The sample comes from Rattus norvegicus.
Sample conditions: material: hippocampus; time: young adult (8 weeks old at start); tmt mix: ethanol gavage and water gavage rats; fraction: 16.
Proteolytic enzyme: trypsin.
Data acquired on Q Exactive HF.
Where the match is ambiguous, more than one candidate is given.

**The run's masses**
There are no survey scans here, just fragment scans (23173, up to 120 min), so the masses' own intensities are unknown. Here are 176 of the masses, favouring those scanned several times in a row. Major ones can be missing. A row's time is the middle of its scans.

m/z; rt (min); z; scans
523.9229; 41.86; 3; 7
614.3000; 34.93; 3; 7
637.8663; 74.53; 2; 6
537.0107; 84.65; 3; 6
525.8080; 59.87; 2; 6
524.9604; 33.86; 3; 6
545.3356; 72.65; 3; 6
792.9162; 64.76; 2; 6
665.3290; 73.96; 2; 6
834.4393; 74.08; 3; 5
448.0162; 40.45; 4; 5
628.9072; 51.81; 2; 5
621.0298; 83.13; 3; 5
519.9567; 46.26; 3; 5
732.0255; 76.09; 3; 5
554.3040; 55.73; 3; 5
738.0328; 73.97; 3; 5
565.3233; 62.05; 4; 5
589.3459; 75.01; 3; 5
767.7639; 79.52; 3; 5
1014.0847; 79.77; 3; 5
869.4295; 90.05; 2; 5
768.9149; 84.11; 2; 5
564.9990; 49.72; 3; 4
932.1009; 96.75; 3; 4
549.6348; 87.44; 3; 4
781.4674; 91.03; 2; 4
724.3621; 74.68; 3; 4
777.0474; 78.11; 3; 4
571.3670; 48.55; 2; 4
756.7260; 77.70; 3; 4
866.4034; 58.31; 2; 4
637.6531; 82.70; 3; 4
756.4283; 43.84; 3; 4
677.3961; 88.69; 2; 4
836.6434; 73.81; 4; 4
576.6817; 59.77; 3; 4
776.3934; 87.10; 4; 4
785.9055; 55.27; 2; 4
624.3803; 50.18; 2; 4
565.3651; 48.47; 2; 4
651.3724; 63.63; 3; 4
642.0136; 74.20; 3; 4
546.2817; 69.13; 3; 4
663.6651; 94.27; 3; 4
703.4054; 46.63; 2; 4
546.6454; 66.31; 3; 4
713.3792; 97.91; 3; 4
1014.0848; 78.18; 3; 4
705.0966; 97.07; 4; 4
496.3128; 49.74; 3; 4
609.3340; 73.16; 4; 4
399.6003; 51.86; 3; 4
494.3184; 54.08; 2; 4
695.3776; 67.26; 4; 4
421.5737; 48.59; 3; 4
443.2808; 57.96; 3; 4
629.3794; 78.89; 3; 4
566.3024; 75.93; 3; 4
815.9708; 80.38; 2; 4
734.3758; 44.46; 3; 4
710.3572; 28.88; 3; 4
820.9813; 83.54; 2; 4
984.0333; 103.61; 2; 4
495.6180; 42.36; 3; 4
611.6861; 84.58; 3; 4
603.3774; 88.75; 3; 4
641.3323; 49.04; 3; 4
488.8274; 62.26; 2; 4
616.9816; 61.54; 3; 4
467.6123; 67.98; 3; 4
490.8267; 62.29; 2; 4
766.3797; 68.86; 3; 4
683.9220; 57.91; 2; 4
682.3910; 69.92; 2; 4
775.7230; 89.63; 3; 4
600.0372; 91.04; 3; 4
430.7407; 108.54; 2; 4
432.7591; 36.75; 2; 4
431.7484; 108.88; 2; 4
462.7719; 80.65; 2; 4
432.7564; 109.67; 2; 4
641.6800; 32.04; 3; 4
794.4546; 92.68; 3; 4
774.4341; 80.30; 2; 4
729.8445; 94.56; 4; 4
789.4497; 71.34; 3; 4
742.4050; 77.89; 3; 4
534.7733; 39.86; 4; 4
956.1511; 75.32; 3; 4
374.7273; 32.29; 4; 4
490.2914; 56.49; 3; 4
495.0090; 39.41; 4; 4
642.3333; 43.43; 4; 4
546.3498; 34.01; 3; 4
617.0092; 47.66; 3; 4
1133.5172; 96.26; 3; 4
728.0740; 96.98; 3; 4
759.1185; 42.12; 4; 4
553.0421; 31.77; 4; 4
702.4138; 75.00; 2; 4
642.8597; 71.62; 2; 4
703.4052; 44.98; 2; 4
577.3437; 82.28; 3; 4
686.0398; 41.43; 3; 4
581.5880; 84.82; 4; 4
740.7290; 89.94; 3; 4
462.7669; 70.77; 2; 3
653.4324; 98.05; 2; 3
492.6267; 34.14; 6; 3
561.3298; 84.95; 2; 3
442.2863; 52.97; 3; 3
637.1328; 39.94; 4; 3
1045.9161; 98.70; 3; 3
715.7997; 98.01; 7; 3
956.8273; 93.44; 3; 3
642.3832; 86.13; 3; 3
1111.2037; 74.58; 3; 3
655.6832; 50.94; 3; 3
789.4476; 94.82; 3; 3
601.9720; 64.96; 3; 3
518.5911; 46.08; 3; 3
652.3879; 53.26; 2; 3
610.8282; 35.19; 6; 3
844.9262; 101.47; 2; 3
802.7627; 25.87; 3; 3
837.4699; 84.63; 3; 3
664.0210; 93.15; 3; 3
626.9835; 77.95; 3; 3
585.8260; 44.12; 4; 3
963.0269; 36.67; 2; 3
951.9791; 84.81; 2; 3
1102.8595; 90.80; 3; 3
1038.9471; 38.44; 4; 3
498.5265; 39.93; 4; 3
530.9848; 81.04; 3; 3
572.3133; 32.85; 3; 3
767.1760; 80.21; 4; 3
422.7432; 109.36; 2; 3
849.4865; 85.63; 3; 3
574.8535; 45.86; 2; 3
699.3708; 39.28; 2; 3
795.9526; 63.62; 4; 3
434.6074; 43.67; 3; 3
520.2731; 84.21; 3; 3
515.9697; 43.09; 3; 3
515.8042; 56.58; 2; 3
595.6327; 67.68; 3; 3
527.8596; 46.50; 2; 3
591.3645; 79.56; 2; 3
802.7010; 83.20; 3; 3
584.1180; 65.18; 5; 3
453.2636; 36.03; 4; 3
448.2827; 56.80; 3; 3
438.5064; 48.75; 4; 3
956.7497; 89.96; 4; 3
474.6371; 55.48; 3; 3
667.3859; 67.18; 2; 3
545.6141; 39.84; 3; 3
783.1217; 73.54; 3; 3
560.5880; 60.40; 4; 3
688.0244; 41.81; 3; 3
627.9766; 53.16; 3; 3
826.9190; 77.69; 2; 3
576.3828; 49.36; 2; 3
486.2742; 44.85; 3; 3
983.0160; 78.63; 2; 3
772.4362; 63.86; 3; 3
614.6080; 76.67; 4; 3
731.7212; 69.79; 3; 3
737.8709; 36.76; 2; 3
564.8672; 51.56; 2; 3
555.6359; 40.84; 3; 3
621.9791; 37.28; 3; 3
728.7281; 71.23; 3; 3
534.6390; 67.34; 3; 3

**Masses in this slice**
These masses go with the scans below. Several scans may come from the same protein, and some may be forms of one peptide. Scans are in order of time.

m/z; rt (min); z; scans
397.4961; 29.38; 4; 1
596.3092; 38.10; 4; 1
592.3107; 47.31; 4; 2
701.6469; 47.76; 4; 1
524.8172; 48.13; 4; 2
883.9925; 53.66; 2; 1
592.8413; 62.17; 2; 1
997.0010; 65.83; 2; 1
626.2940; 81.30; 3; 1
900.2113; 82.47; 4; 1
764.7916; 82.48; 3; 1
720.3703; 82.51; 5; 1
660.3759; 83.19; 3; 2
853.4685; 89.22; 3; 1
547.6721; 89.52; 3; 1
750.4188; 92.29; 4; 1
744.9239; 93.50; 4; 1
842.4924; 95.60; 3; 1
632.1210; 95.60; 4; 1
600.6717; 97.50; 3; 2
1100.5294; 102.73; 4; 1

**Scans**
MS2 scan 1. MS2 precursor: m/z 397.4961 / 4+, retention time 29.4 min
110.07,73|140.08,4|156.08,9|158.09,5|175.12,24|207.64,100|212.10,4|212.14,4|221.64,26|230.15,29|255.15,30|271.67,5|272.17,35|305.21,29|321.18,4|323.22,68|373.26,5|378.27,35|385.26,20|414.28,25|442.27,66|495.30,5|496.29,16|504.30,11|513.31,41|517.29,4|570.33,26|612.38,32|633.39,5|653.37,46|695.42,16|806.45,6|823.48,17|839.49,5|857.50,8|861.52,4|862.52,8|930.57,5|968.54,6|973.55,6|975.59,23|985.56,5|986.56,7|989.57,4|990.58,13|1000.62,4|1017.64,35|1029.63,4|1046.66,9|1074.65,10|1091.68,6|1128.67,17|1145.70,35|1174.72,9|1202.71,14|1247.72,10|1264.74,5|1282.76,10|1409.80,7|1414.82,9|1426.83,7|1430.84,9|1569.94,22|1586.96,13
Fragment ions: no assignments
Sequence: no confident match

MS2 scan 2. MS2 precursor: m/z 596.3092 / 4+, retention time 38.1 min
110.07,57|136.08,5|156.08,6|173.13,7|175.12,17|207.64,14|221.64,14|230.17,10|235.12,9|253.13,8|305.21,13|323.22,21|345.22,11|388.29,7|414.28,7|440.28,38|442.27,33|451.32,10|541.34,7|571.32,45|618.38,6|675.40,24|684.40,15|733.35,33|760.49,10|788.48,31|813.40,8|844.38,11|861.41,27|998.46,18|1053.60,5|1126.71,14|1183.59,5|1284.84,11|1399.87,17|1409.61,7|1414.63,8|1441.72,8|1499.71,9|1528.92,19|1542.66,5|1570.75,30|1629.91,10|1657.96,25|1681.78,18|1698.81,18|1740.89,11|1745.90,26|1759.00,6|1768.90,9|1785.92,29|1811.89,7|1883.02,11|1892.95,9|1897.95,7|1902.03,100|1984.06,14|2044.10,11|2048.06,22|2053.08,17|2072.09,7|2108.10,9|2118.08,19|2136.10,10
Fragment ions:
1284.84 b3
1399.87 b4
1528.92 b5
1657.96 b6
1902.03 b8
2136.10 b10
2072.09 b10-CH4SO
2118.08 b10-H2O
2108.10 a10
305.21 tag ion
Sequence: (+304.21)-DK(+304.21)K(+304.21)DEEEDM(+15.99)SLD
Probability: 95%

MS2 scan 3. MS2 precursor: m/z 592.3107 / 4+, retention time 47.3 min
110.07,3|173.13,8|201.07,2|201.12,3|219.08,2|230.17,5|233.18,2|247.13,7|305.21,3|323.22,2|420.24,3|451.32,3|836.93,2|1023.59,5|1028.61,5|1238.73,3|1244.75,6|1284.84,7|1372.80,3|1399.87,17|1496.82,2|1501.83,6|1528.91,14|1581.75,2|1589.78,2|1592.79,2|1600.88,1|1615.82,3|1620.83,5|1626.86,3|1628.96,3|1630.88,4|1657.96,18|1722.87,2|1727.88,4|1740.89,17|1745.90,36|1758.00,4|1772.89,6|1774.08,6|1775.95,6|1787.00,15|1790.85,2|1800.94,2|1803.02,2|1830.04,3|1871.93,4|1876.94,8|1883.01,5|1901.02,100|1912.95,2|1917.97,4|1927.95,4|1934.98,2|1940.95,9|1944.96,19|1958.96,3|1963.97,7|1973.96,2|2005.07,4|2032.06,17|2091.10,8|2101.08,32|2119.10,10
Relative to scan 2, the neutral mass is about 15.99 Da lighter. Shared peaks include scan 2's b3, b4, b5 and b6.
Fragment ions:
247.13 y2
420.24 b1
1284.84 b3
1399.87 b4
1528.91 b5
1657.96 b6
1787.00 b7
305.21 tag ion
Sequence: (+304.21)-DK(+304.21)K(+304.21)DEEEDMSLD
Probability: 99%

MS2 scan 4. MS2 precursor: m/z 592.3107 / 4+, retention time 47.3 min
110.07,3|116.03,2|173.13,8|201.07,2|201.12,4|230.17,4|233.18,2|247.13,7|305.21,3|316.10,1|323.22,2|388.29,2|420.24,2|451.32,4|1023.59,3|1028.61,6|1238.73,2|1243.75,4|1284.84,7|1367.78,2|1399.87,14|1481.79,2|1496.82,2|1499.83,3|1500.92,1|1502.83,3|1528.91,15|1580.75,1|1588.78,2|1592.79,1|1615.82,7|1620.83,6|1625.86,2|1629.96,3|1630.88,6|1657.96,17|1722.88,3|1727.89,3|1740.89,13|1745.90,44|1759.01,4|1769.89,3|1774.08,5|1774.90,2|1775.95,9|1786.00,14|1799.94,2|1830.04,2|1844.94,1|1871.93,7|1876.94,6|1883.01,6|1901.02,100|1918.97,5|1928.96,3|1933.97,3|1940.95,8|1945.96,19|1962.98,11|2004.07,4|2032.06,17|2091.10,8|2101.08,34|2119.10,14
Same precursor as scan 3 and at about the same time. Recurring here: that scan's b1, b3, b4, b5, b6 and y2.
Fragment ions:
247.13 y2
420.24 b1
1284.84 b3
1399.87 b4
1528.91 b5
1657.96 b6
116.03 y1-H2O
1500.92 a5
1629.96 a6
305.21 tag ion
Sequence: (+304.21)-DK(+304.21)K(+304.21)DEEEDMSLD
Probability: 90%

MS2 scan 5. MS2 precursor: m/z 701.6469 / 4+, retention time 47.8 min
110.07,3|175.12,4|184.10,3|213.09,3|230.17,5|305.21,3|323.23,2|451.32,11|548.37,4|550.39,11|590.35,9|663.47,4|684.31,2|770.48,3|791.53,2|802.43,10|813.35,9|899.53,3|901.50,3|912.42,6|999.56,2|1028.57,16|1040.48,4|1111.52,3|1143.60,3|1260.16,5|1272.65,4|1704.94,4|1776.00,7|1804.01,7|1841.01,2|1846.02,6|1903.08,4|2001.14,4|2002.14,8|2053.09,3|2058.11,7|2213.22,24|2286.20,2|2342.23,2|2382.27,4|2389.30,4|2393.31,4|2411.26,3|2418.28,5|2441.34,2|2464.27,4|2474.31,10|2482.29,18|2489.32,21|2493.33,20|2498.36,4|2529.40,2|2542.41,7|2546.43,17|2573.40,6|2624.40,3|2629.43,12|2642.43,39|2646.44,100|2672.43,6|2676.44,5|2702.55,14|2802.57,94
Fragment ions:
175.12 y1
770.48 y3
899.53 y4
1028.57 y5
1143.60 y6
1272.65 y7
1704.94 y8
1804.01 y9
1903.08 y10
2002.14 y11
590.35 b2
802.43 b4
901.50 b5
1776.00 b10
305.21 tag ion
Sequence: (+304.21)-GK(+100.02)PDVVVK(+304.21)EDEEYK(+304.21)R
Probability: 85%
Runners-up: none of these (15%)

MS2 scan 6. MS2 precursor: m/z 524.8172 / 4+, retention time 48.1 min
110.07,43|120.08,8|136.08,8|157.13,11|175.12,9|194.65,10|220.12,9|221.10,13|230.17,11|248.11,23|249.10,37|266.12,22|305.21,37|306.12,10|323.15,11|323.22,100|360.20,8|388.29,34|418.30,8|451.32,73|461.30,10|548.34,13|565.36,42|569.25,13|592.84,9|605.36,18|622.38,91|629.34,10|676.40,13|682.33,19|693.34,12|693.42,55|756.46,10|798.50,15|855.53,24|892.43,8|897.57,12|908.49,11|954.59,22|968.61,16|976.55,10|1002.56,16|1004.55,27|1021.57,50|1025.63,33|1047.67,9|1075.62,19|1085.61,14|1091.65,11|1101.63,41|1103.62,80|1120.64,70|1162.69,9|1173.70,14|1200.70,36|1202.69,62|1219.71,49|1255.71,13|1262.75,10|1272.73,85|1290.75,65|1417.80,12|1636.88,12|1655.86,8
Fragment ions:
451.32 y1
565.36 y2
622.38 y3
693.42 y4
908.49 b6
1021.57 b7
1120.64 b8
1219.71 b9
1290.75 b10
548.34 y2-NH3
605.36 y3-NH3
676.40 y4-NH3
1004.55 b7-NH3
1103.62 b8-NH3
1202.69 b9-NH3
1272.73 b10-H2O
1262.75 a10
110.07 Imm-H
305.21 tag ion
Sequence: (+304.21)-QHGPPSIVVAIAGNK(+304.21)
Probability: 99%

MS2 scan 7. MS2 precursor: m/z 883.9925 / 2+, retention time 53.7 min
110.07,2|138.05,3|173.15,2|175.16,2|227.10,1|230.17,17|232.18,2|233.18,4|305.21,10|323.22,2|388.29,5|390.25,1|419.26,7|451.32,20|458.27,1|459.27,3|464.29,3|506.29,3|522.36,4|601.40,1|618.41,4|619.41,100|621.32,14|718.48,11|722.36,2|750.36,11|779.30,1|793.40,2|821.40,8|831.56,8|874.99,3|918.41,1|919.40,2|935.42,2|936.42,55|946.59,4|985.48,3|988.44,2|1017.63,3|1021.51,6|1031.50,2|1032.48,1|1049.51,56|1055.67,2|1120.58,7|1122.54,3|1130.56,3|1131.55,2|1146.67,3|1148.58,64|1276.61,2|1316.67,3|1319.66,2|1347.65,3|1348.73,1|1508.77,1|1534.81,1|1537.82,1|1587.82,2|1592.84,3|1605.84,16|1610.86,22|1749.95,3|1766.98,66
Fragment ions:
451.32 y1
522.36 y2
619.41 y3
718.48 y4
831.56 y5
946.59 y6
1017.63 y7
1146.67 y8
1348.73 y10
419.26 b1
506.29 b2
621.32 b3
750.36 b4
821.40 b5
936.42 b6
1049.51 b7
1148.58 b8
1316.67 b10
601.40 y3-H2O
918.41 b6-H2O
919.40 b6-NH3
1031.50 b7-H2O
1032.48 b7-NH3
1130.56 b8-H2O
1131.55 b8-NH3
722.36 a4
793.40 a5
1021.51 a7
1120.58 a8
874.99 precursor-H2O^2
1766.98 precursor
305.21 tag ion
Sequence: (+304.21)-NSDEADLVPAK(+304.21)
Probability: 99%

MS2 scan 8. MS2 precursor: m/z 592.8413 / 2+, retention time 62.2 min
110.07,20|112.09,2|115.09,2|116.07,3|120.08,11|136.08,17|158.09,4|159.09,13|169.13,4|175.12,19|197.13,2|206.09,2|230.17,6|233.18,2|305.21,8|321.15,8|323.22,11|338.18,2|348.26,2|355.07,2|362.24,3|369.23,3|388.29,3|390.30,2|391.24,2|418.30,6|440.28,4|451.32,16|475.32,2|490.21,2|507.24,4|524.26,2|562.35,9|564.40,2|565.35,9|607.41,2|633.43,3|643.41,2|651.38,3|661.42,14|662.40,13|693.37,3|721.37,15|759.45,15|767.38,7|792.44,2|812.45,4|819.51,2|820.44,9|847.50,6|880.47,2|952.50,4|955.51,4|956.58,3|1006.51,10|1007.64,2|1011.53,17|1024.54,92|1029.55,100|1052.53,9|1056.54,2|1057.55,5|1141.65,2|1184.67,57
Fragment ions:
175.12 y1
338.18 y2
524.26 y3
767.38 y6
418.30 b1
475.32 b2
562.35 b3
661.42 b4
847.50 b5
158.09 y1-NH3
321.15 y2-NH3
507.24 y3-NH3
643.41 b4-H2O
390.30 a1
633.43 a4
819.51 a5
1184.67 precursor
112.09 Imm-R-NH3
136.08 Imm-Y
159.09 Imm-W
305.21 tag ion
Sequence: (+304.21)-IGSVWYR
Probability: 99%

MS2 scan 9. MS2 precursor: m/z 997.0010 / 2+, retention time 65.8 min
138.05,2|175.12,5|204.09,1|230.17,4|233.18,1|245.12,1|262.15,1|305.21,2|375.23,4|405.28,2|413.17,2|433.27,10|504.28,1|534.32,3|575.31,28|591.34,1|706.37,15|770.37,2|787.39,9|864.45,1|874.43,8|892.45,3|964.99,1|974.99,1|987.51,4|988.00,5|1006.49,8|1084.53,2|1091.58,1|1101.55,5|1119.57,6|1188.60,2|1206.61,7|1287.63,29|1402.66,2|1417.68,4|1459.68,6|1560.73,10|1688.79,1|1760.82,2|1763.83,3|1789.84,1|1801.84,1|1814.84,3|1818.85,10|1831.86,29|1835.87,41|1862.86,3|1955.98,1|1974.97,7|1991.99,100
Fragment ions:
175.12 y1
262.15 y2
375.23 y3
504.28 y4
575.31 y5
787.39 y7
874.43 y8
987.51 y9
1101.55 y10
1287.63 y11
1402.66 y12
1459.68 y13
1560.73 y14
433.27 b1
534.32 b2
591.34 b3
706.37 b4
892.45 b5
1006.49 b6
1119.57 b7
1206.61 b8
245.12 y2-NH3
770.37 y7-NH3
1084.53 y10-NH3
1188.60 b8-H2O
405.28 a1
864.45 a5
1091.58 a7
988.00 precursor-H2O^2
413.17 internal PDAE
305.21 tag ion
Sequence: (+304.21)-QTGDWNLSPDAELSR
Probability: 99%

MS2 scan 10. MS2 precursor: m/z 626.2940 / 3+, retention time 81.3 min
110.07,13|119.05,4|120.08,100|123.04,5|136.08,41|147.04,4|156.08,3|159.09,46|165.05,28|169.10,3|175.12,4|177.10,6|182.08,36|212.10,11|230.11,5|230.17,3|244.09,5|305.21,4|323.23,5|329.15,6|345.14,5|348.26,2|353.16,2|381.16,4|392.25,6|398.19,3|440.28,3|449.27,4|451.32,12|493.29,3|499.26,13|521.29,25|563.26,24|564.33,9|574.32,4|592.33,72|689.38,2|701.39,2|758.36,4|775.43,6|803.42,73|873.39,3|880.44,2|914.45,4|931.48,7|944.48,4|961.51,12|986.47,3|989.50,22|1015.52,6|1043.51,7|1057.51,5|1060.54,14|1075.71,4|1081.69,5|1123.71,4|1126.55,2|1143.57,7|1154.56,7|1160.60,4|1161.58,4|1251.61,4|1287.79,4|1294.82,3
Fragment ions:
182.08 y1
329.15 y2
392.25 b1
521.29 b2
592.33 b3
689.38 b4
803.42 b5
989.50 b6
1060.54 b7
1161.58 b8
574.32 b3-H2O
1043.51 b7-NH3
1143.57 b8-H2O
493.29 a2
564.33 a3
775.43 a5
961.51 a6
169.10 internal AP
212.10 internal PN
230.11 internal TQ
244.09 internal QD
345.14 internal TQD
398.19 internal PNW
120.08 Imm-F
136.08 Imm-Y
159.09 Imm-W
305.21 tag ion
Sequence: (+304.21)-SEAPNWATQDSGFY
Probability: 99%

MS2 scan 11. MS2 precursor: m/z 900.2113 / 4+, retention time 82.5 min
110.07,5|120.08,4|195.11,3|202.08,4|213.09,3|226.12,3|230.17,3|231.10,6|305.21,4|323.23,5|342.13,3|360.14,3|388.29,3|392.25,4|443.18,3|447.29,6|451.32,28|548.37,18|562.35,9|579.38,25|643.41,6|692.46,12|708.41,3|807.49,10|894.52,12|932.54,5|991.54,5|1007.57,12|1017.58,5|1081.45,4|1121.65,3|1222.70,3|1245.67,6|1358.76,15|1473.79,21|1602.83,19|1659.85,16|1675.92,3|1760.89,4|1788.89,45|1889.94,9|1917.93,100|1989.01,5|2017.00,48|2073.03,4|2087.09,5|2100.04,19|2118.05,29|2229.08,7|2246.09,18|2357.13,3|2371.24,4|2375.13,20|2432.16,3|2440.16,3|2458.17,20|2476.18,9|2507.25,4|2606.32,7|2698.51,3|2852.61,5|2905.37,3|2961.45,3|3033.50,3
Fragment ions:
451.32 y1
579.38 y2
692.46 y3
807.49 y4
894.52 y5
1121.65 y7
1222.70 y8
392.25 b1
1017.58 b6
1245.67 b8
1358.76 b9
1473.79 b10
1602.83 b11
1659.85 b12
1788.89 b13
1917.93 b14
2017.00 b15
2118.05 b16
562.35 y2-NH3
991.54 y6-NH3
2100.04 b16-H2O
2229.08 b17-H2O
1760.89 a13
1889.94 a14
1989.01 a15
202.08 internal NS
213.09 internal TE-H2O
226.12 internal PQ
231.10 internal TE
342.13 internal TEE-H2O
360.14 internal TEE
120.08 Imm-F
305.21 tag ion
Sequence: (+304.21)-SPQRPFPMIDEGEEVTEETLNSDIQK(+304.21)
Probability: 99%

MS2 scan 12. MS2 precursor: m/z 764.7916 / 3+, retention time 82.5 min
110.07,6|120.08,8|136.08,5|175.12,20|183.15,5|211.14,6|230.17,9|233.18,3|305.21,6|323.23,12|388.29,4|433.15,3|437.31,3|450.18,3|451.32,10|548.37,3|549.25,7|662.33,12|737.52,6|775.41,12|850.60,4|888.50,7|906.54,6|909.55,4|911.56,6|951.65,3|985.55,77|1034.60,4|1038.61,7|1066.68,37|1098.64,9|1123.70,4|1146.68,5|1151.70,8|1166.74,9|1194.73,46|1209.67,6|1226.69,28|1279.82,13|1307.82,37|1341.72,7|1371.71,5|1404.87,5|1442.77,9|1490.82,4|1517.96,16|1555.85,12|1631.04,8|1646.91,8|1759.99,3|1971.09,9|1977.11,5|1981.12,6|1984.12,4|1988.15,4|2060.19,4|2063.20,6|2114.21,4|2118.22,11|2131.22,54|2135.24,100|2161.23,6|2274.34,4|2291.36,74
Fragment ions:
175.12 y1
450.18 y3
549.25 y4
662.33 y5
775.41 y6
888.50 y7
985.55 y8
1098.64 y9
1226.69 y10
1341.72 y11
1442.77 y12
1555.85 y13
737.52 b1
850.60 b2
951.65 b3
1066.68 b4
1194.73 b5
1307.82 b6
1404.87 b7
1517.96 b8
1631.04 b9
433.15 y3-NH3
1209.67 y10-NH3
1166.74 a5
1279.82 a6
1146.68 precursor^2
183.15 internal LP-CO
211.14 internal LP
437.31 internal LPLI
305.21 tag ion
Sequence: (+304.21)-K(+304.21)LTDQLPLIIVC(+57.02)DR
Probability: 99%

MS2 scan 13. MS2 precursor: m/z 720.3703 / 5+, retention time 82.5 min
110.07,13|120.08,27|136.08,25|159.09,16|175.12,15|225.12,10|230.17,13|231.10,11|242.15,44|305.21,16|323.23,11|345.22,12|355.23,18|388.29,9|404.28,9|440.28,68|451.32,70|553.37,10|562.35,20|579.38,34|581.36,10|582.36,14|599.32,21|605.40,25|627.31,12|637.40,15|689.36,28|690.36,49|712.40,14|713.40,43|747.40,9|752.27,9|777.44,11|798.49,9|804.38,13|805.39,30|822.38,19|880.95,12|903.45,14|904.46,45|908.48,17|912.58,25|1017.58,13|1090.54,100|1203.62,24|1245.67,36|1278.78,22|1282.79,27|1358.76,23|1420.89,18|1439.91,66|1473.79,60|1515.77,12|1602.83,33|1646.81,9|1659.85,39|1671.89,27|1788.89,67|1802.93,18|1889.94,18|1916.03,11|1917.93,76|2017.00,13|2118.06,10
The same neutral mass as scan 11, at another charge and at about the same time. Shared peaks include scan 11's b11, b12, b13, b14, b15, b16, y1 and y2.
Fragment ions:
451.32 y1
579.38 y2
1017.58 b6
1245.67 b8
1358.76 b9
1473.79 b10
1602.83 b11
1659.85 b12
1788.89 b13
1917.93 b14
2017.00 b15
2118.06 b16
562.35 y2-NH3
1889.94 a14
120.08 Imm-F
305.21 tag ion
Sequence: (+304.21)-SPQRPFPMIDEGEEVTEETLNSDIQK(+304.21)
Probability: 90%
Probably mixed in: (+304.21)-IQLMYIWVDGTGEGLR, charge 3, m/z 719.06; its peaks: y1 175.12, y3 345.22, y7 689.36, y8 804.38, y9 903.45

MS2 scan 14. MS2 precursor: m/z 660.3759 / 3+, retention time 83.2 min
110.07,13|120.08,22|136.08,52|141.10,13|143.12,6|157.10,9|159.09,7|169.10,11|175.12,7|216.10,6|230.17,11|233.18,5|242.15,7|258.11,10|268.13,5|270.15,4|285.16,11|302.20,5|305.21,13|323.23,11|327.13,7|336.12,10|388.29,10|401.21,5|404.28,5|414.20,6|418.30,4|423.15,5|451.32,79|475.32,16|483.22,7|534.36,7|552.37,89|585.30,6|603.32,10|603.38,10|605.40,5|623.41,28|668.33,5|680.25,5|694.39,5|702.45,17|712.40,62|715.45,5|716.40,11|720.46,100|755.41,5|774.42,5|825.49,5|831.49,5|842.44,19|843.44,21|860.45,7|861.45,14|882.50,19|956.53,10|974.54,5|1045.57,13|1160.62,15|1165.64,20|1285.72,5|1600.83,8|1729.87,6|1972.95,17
Fragment ions:
451.32 y1
552.37 y2
623.41 y3
720.46 y4
603.32 b6
716.40 b7
860.45 b9
534.36 y2-H2O
605.40 y3-H2O
702.45 y4-H2O
831.49 y5-NH3
882.50 y15-NH3^2
585.30 b6-H2O
755.41 b8-H2O
842.44 b9-H2O
141.10 internal PA-CO
169.10 internal PA
216.10 internal SQ
270.15 internal PAT
120.08 Imm-F
305.21 tag ion
Sequence: TPIGSFLGSLASQPATK(+304.21)
Probability: 90%

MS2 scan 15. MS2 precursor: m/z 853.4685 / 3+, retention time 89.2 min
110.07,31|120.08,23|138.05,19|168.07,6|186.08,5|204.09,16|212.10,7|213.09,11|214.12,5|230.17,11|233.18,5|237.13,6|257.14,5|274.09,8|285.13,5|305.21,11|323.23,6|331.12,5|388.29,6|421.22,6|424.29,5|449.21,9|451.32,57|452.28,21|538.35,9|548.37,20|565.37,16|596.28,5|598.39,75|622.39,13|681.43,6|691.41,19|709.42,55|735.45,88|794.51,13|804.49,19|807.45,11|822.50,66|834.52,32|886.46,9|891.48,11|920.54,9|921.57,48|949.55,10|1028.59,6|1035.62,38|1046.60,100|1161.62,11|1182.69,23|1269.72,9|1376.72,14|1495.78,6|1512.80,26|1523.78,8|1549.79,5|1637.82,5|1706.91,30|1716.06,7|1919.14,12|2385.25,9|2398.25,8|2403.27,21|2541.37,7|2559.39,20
Fragment ions:
451.32 y1
598.39 y2
735.45 y3
834.52 y4
949.55 y5
1046.60 y6
1161.62 y7
1376.72 y9
1523.78 y10
1637.82 y11
452.28 b1
565.37 b2
622.39 b3
709.42 b4
822.50 b5
921.57 b6
1035.62 b7
1182.69 b8
1269.72 b9
1512.80 b11
1028.59 y6-H2O
691.41 b4-H2O
804.49 b5-H2O
1495.78 b11-NH3
424.29 a1
681.43 a4
794.51 a5
213.09 internal DP
214.12 internal VN
237.13 internal VH
257.14 internal HF-CO
285.13 internal HF
331.12 internal SQD
449.21 internal PDVH
596.28 internal PDVHF
110.07 Imm-H
120.08 Imm-F
305.21 tag ion
Sequence: (+304.21)-FLGSIVNFSQDPDVHFK(+304.21)
Probability: 99%

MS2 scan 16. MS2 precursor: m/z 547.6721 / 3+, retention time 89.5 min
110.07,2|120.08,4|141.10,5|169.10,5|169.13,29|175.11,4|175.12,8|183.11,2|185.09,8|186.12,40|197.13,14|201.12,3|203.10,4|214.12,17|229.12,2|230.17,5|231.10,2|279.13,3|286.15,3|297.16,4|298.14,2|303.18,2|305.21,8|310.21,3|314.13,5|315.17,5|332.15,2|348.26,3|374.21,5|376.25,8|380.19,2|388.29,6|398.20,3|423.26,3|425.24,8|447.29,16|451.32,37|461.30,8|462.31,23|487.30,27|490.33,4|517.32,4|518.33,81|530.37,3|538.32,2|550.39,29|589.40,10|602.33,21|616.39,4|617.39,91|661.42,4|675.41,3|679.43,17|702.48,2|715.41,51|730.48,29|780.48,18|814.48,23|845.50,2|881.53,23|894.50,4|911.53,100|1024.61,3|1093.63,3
Fragment ions:
175.12 y1
303.18 y2
374.21 y3
487.30 y4
602.33 y5
715.41 y6
814.48 y7
911.53 y8
1024.61 y9
376.25 b1
447.29 b2
518.33 b3
617.39 b4
730.48 b5
286.15 y2-NH3
894.50 y8-NH3
348.26 a1
490.33 a3
589.40 a4
702.48 a5
169.13 internal PV-CO
197.13 internal PV
201.12 internal LD-CO
229.12 internal LD
310.21 internal VLP
425.24 internal PVLD
538.32 internal PVLDL
305.21 tag ion
Sequence: (+304.21)-AAAVLPVLDLAQR
Probability: 99%

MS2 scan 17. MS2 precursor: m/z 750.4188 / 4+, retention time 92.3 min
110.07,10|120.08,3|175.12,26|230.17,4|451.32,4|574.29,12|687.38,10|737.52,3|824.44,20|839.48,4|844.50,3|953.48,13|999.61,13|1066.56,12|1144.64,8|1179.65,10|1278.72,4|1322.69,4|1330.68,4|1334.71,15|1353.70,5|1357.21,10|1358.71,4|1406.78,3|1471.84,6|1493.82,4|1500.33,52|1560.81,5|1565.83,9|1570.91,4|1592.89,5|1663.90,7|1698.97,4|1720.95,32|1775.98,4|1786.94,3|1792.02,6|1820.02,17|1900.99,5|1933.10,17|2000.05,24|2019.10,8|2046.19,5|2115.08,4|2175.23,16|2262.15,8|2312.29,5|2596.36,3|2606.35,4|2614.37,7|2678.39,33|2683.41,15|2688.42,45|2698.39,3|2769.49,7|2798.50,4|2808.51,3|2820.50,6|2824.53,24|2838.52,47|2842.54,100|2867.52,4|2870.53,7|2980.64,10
Fragment ions: no assignments
Sequence: no confident match

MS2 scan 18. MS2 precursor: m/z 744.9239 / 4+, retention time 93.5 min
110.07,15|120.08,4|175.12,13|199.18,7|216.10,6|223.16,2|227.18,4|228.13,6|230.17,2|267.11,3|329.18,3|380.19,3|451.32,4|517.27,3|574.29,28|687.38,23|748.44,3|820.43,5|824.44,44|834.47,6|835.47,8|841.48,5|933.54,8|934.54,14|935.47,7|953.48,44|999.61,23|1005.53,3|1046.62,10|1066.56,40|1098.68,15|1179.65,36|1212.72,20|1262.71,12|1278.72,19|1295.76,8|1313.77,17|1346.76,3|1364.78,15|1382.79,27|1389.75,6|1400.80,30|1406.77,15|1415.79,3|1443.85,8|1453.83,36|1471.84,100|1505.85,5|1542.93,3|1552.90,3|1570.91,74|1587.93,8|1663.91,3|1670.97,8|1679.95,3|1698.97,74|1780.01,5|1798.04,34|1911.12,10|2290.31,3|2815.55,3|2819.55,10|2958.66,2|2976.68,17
Fragment ions:
175.12 y1
517.27 y4
574.29 y5
687.38 y6
824.44 y7
953.48 y8
1066.56 y9
1179.65 y10
1278.72 y11
1406.77 y12
1505.85 y13
1663.91 y15
999.61 b3
1098.68 b4
1212.72 b5
1313.77 b6
1400.80 b7
1471.84 b8
1570.91 b9
1698.97 b10
1798.04 b11
1911.12 b12
2290.31 b15
935.47 y8-H2O
1389.75 y12-NH3
1295.76 b6-H2O
1382.79 b7-H2O
1453.83 b8-H2O
1552.90 b9-H2O
841.48 b10-NH3^2
1780.01 b11-H2O
1443.85 a8
1670.97 a10
2976.68 precursor
199.18 internal LI-CO
216.10 internal NT
227.18 internal LI
228.13 internal VQ
267.11 internal EH
380.19 internal IEH
110.07 Imm-H
120.08 Imm-F
Sequence: (+304.21)-K(+304.21)FDVNTSAVQVLIEHIGNLDR
Probability: 99%

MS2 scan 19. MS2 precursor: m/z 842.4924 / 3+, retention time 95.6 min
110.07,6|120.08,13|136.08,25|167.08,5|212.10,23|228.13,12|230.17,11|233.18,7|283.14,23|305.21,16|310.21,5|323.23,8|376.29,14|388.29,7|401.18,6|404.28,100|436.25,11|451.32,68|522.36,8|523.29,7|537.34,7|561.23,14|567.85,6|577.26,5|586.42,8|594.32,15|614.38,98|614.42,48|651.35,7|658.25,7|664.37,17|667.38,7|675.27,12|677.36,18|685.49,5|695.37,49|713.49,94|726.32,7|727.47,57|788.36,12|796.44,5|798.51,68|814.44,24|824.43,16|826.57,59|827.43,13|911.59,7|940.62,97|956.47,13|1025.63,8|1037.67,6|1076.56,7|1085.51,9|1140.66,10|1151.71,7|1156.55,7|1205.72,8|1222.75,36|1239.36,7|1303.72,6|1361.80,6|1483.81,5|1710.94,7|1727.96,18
Fragment ions:
451.32 y1
614.38 y2
727.47 y3
798.51 y4
911.59 y5
1025.63 y6
1140.66 y7
1303.72 y8
404.28 b1
614.42 b3
713.49 b4
826.57 b5
940.62 b6
1037.67 b7
1151.71 b8
1222.75 b9
1727.96 b13
1205.72 b9-NH3
1483.81 b11-NH3
1710.94 b13-NH3
376.29 a1
586.42 a3
685.49 a4
212.10 internal NP
228.13 internal IN
283.14 internal PNA
310.21 internal PIV
537.34 internal PIVIN
561.23 internal PNAYD
675.27 internal PNAYDN
136.08 Imm-Y
305.21 tag ion
Sequence: (+304.21)-VPIVINPNAYDNLAIYK(+304.21)
Probability: 99%
Probably mixed in: (+304.21)-MVEYEEAQAYADDNSLLFMETSAK(+304.21), charge 4, m/z 841.66; its peaks: y2 522.36, b3 664.37, b4 827.43, b5 956.47, b6 1085.51, b7 1156.55

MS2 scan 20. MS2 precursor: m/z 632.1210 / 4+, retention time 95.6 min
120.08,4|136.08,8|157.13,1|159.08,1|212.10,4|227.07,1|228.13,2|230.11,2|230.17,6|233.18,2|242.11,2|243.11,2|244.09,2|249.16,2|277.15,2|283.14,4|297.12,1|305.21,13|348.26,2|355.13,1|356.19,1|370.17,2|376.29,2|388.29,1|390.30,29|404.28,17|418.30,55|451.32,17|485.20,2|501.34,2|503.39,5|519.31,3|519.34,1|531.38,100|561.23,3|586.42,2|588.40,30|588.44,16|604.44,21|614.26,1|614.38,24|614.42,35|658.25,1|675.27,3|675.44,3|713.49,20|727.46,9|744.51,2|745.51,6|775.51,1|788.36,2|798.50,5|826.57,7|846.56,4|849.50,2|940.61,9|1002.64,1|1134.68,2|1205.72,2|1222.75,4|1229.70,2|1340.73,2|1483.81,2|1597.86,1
Same neutral mass as scan 19, in a different charge state and at about the same time. Recurring here: scan 19's b4, b5, b6, b9, y1, y2, y3 and y4.
Fragment ions:
451.32 y1
614.38 y2
727.46 y3
798.50 y4
404.28 b1
501.34 b2
614.42 b3
713.49 b4
826.57 b5
940.61 b6
1222.75 b9
1134.68 b8-NH3
1205.72 b9-NH3
1483.81 b11-NH3
1597.86 b12-NH3
376.29 a1
586.42 a3
283.14 internal PNA
561.23 internal PNAYD
675.27 internal PNAYDN
136.08 Imm-Y
305.21 tag ion
Sequence: (+304.21)-VPIVINPNAYDNLAIYK(+304.21)
Probability: 99%

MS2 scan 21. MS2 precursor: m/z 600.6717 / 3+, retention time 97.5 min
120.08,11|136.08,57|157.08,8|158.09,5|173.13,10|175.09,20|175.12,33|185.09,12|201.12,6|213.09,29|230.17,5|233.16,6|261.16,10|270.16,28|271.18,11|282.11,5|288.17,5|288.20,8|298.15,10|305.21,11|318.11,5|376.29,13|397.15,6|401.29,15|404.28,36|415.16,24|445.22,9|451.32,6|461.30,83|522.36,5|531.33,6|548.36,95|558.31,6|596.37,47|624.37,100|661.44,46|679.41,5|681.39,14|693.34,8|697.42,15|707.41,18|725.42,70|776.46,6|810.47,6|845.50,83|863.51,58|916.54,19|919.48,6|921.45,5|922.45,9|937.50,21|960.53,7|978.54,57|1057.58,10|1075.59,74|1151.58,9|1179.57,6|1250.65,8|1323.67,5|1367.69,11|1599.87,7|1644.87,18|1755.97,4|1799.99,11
Fragment ions:
175.12 y1
288.20 y2
401.29 y3
548.36 y4
661.44 y5
863.51 y6
978.54 y7
1075.59 y8
404.28 b1
461.30 b2
624.37 b3
725.42 b4
937.50 b6
158.09 y1-NH3
271.18 y2-NH3
531.33 y4-NH3
960.53 y7-H2O
1057.58 y8-H2O
707.41 b4-H2O
919.48 b6-H2O
376.29 a1
596.37 a3
697.42 a4
1799.99 precursor
185.09 internal PD-CO
213.09 internal PD
233.16 internal IF-CO
261.16 internal IF
318.11 internal DW(+15.99)
415.16 internal PDW(+15.99)
120.08 Imm-F
136.08 Imm-Y
305.21 tag ion
Sequence: (+304.21)-VGYTPDW(+15.99)IFLLR
Probability: 90%

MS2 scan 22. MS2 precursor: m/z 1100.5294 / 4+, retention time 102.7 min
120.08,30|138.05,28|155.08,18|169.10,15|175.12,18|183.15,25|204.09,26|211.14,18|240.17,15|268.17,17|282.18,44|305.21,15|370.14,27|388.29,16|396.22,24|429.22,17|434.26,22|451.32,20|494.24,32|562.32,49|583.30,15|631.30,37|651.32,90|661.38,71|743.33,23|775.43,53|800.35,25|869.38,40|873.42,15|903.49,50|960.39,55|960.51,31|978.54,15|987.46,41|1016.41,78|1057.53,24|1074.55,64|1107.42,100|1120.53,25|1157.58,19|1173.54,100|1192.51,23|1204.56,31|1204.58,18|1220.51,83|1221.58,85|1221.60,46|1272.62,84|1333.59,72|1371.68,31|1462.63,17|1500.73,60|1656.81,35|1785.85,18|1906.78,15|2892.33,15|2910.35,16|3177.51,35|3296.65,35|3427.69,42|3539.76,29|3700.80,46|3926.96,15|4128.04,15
Fragment ions:
175.12 y1
494.24 y4
631.30 y5
873.42 y7
987.46 y8
1173.54 y9
1272.62 y10
1371.68 y11
1500.73 y12
1656.81 y14
1785.85 y15
434.26 b1
562.32 b2
661.38 b3
775.43 b4
903.49 b5
960.51 b6
1074.55 b7
1221.58 b8
2892.33 y25-NH3
1057.53 b7-NH3
1157.58 b8-CH4SO
1204.56 b8-NH3
155.08 internal PG
268.17 internal PGI
396.22 internal PGIQ
120.08 Imm-F
305.21 tag ion
Sequence: (+304.21)-EQVNQGNM(+15.99)PGIQSTFLAMDTEEGVEVVWNELHFGDR with an M+2 precursor
Probability: 95%

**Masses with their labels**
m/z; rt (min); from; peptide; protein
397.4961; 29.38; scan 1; unlabelled; -
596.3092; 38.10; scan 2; (+304.21)-DK(+304.21)K(+304.21)DEEEDM(+15.99)SLD; Adrm1
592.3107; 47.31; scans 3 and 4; (+304.21)-DK(+304.21)K(+304.21)DEEEDMSLD; Adrm1
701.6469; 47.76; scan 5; (+304.21)-GK(+100.02)PDVVVK(+304.21)EDEEYK(+304.21)R; Acat1
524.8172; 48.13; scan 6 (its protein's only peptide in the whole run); (+304.21)-QHGPPSIVVAIAGNK(+304.21); Rab22a (rests on one peptide)
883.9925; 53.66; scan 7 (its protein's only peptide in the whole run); (+304.21)-NSDEADLVPAK(+304.21); Cbx1 (rests on one peptide)
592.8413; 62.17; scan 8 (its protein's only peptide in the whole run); (+304.21)-IGSVWYR; Nrbp2 (rests on one peptide)
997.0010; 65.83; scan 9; (+304.21)-QTGDWNLSPDAELSR; Ddo
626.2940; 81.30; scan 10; (+304.21)-SEAPNWATQDSGFY; Eif3e
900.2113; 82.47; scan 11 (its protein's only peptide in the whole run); (+304.21)-SPQRPFPMIDEGEEVTEETLNSDIQK(+304.21); Swi5 (rests on one peptide)
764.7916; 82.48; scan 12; (+304.21)-K(+304.21)LTDQLPLIIVC(+57.02)DR; Cltc
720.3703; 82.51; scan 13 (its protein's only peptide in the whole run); (+304.21)-SPQRPFPMIDEGEEVTEETLNSDIQK(+304.21); Swi5 (rests on one peptide)
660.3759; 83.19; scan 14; TPIGSFLGSLASQPATK(+304.21); Acat1
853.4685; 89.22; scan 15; (+304.21)-FLGSIVNFSQDPDVHFK(+304.21); Cltc
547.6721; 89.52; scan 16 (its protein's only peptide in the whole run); (+304.21)-AAAVLPVLDLAQR; Ndufv2 (rests on one peptide)
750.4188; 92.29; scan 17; unlabelled; -
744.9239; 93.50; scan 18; (+304.21)-K(+304.21)FDVNTSAVQVLIEHIGNLDR; Cltc
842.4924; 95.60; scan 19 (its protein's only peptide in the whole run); (+304.21)-VPIVINPNAYDNLAIYK(+304.21); Peak1 (rests on one peptide)
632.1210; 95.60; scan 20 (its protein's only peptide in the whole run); (+304.21)-VPIVINPNAYDNLAIYK(+304.21); Peak1 (rests on one peptide)
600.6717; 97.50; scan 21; (+304.21)-VGYTPDW(+15.99)IFLLR; Cltc
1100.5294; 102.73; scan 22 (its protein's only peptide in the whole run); (+304.21)-EQVNQGNM(+15.99)PGIQSTFLAMDTEEGVEVVWNELHFGDR with an M+2 precursor; Nrbp2 (rests on one peptide)

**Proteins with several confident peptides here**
- Scans 5 and 14: 2 peptides of Acetyl-CoA acetyltransferase, mitochondrial (Acat1, P17764). These scans cover residues 47-63 and 241-255 of its 424 residues.
- Scans 8 and 22: 2 peptides of Nuclear receptor-binding protein 2 (Nrbp2, A6HS58). These scans cover residues 40-75 and 189-195 of its 499 residues.
- Scans 12, 15, 18 and 21: 4 peptides of Clathrin heavy chain 1 (Cltc, P11442). These scans cover residues 508-519, 714-730, 767-780 and 1074-1094 of its 1675 residues.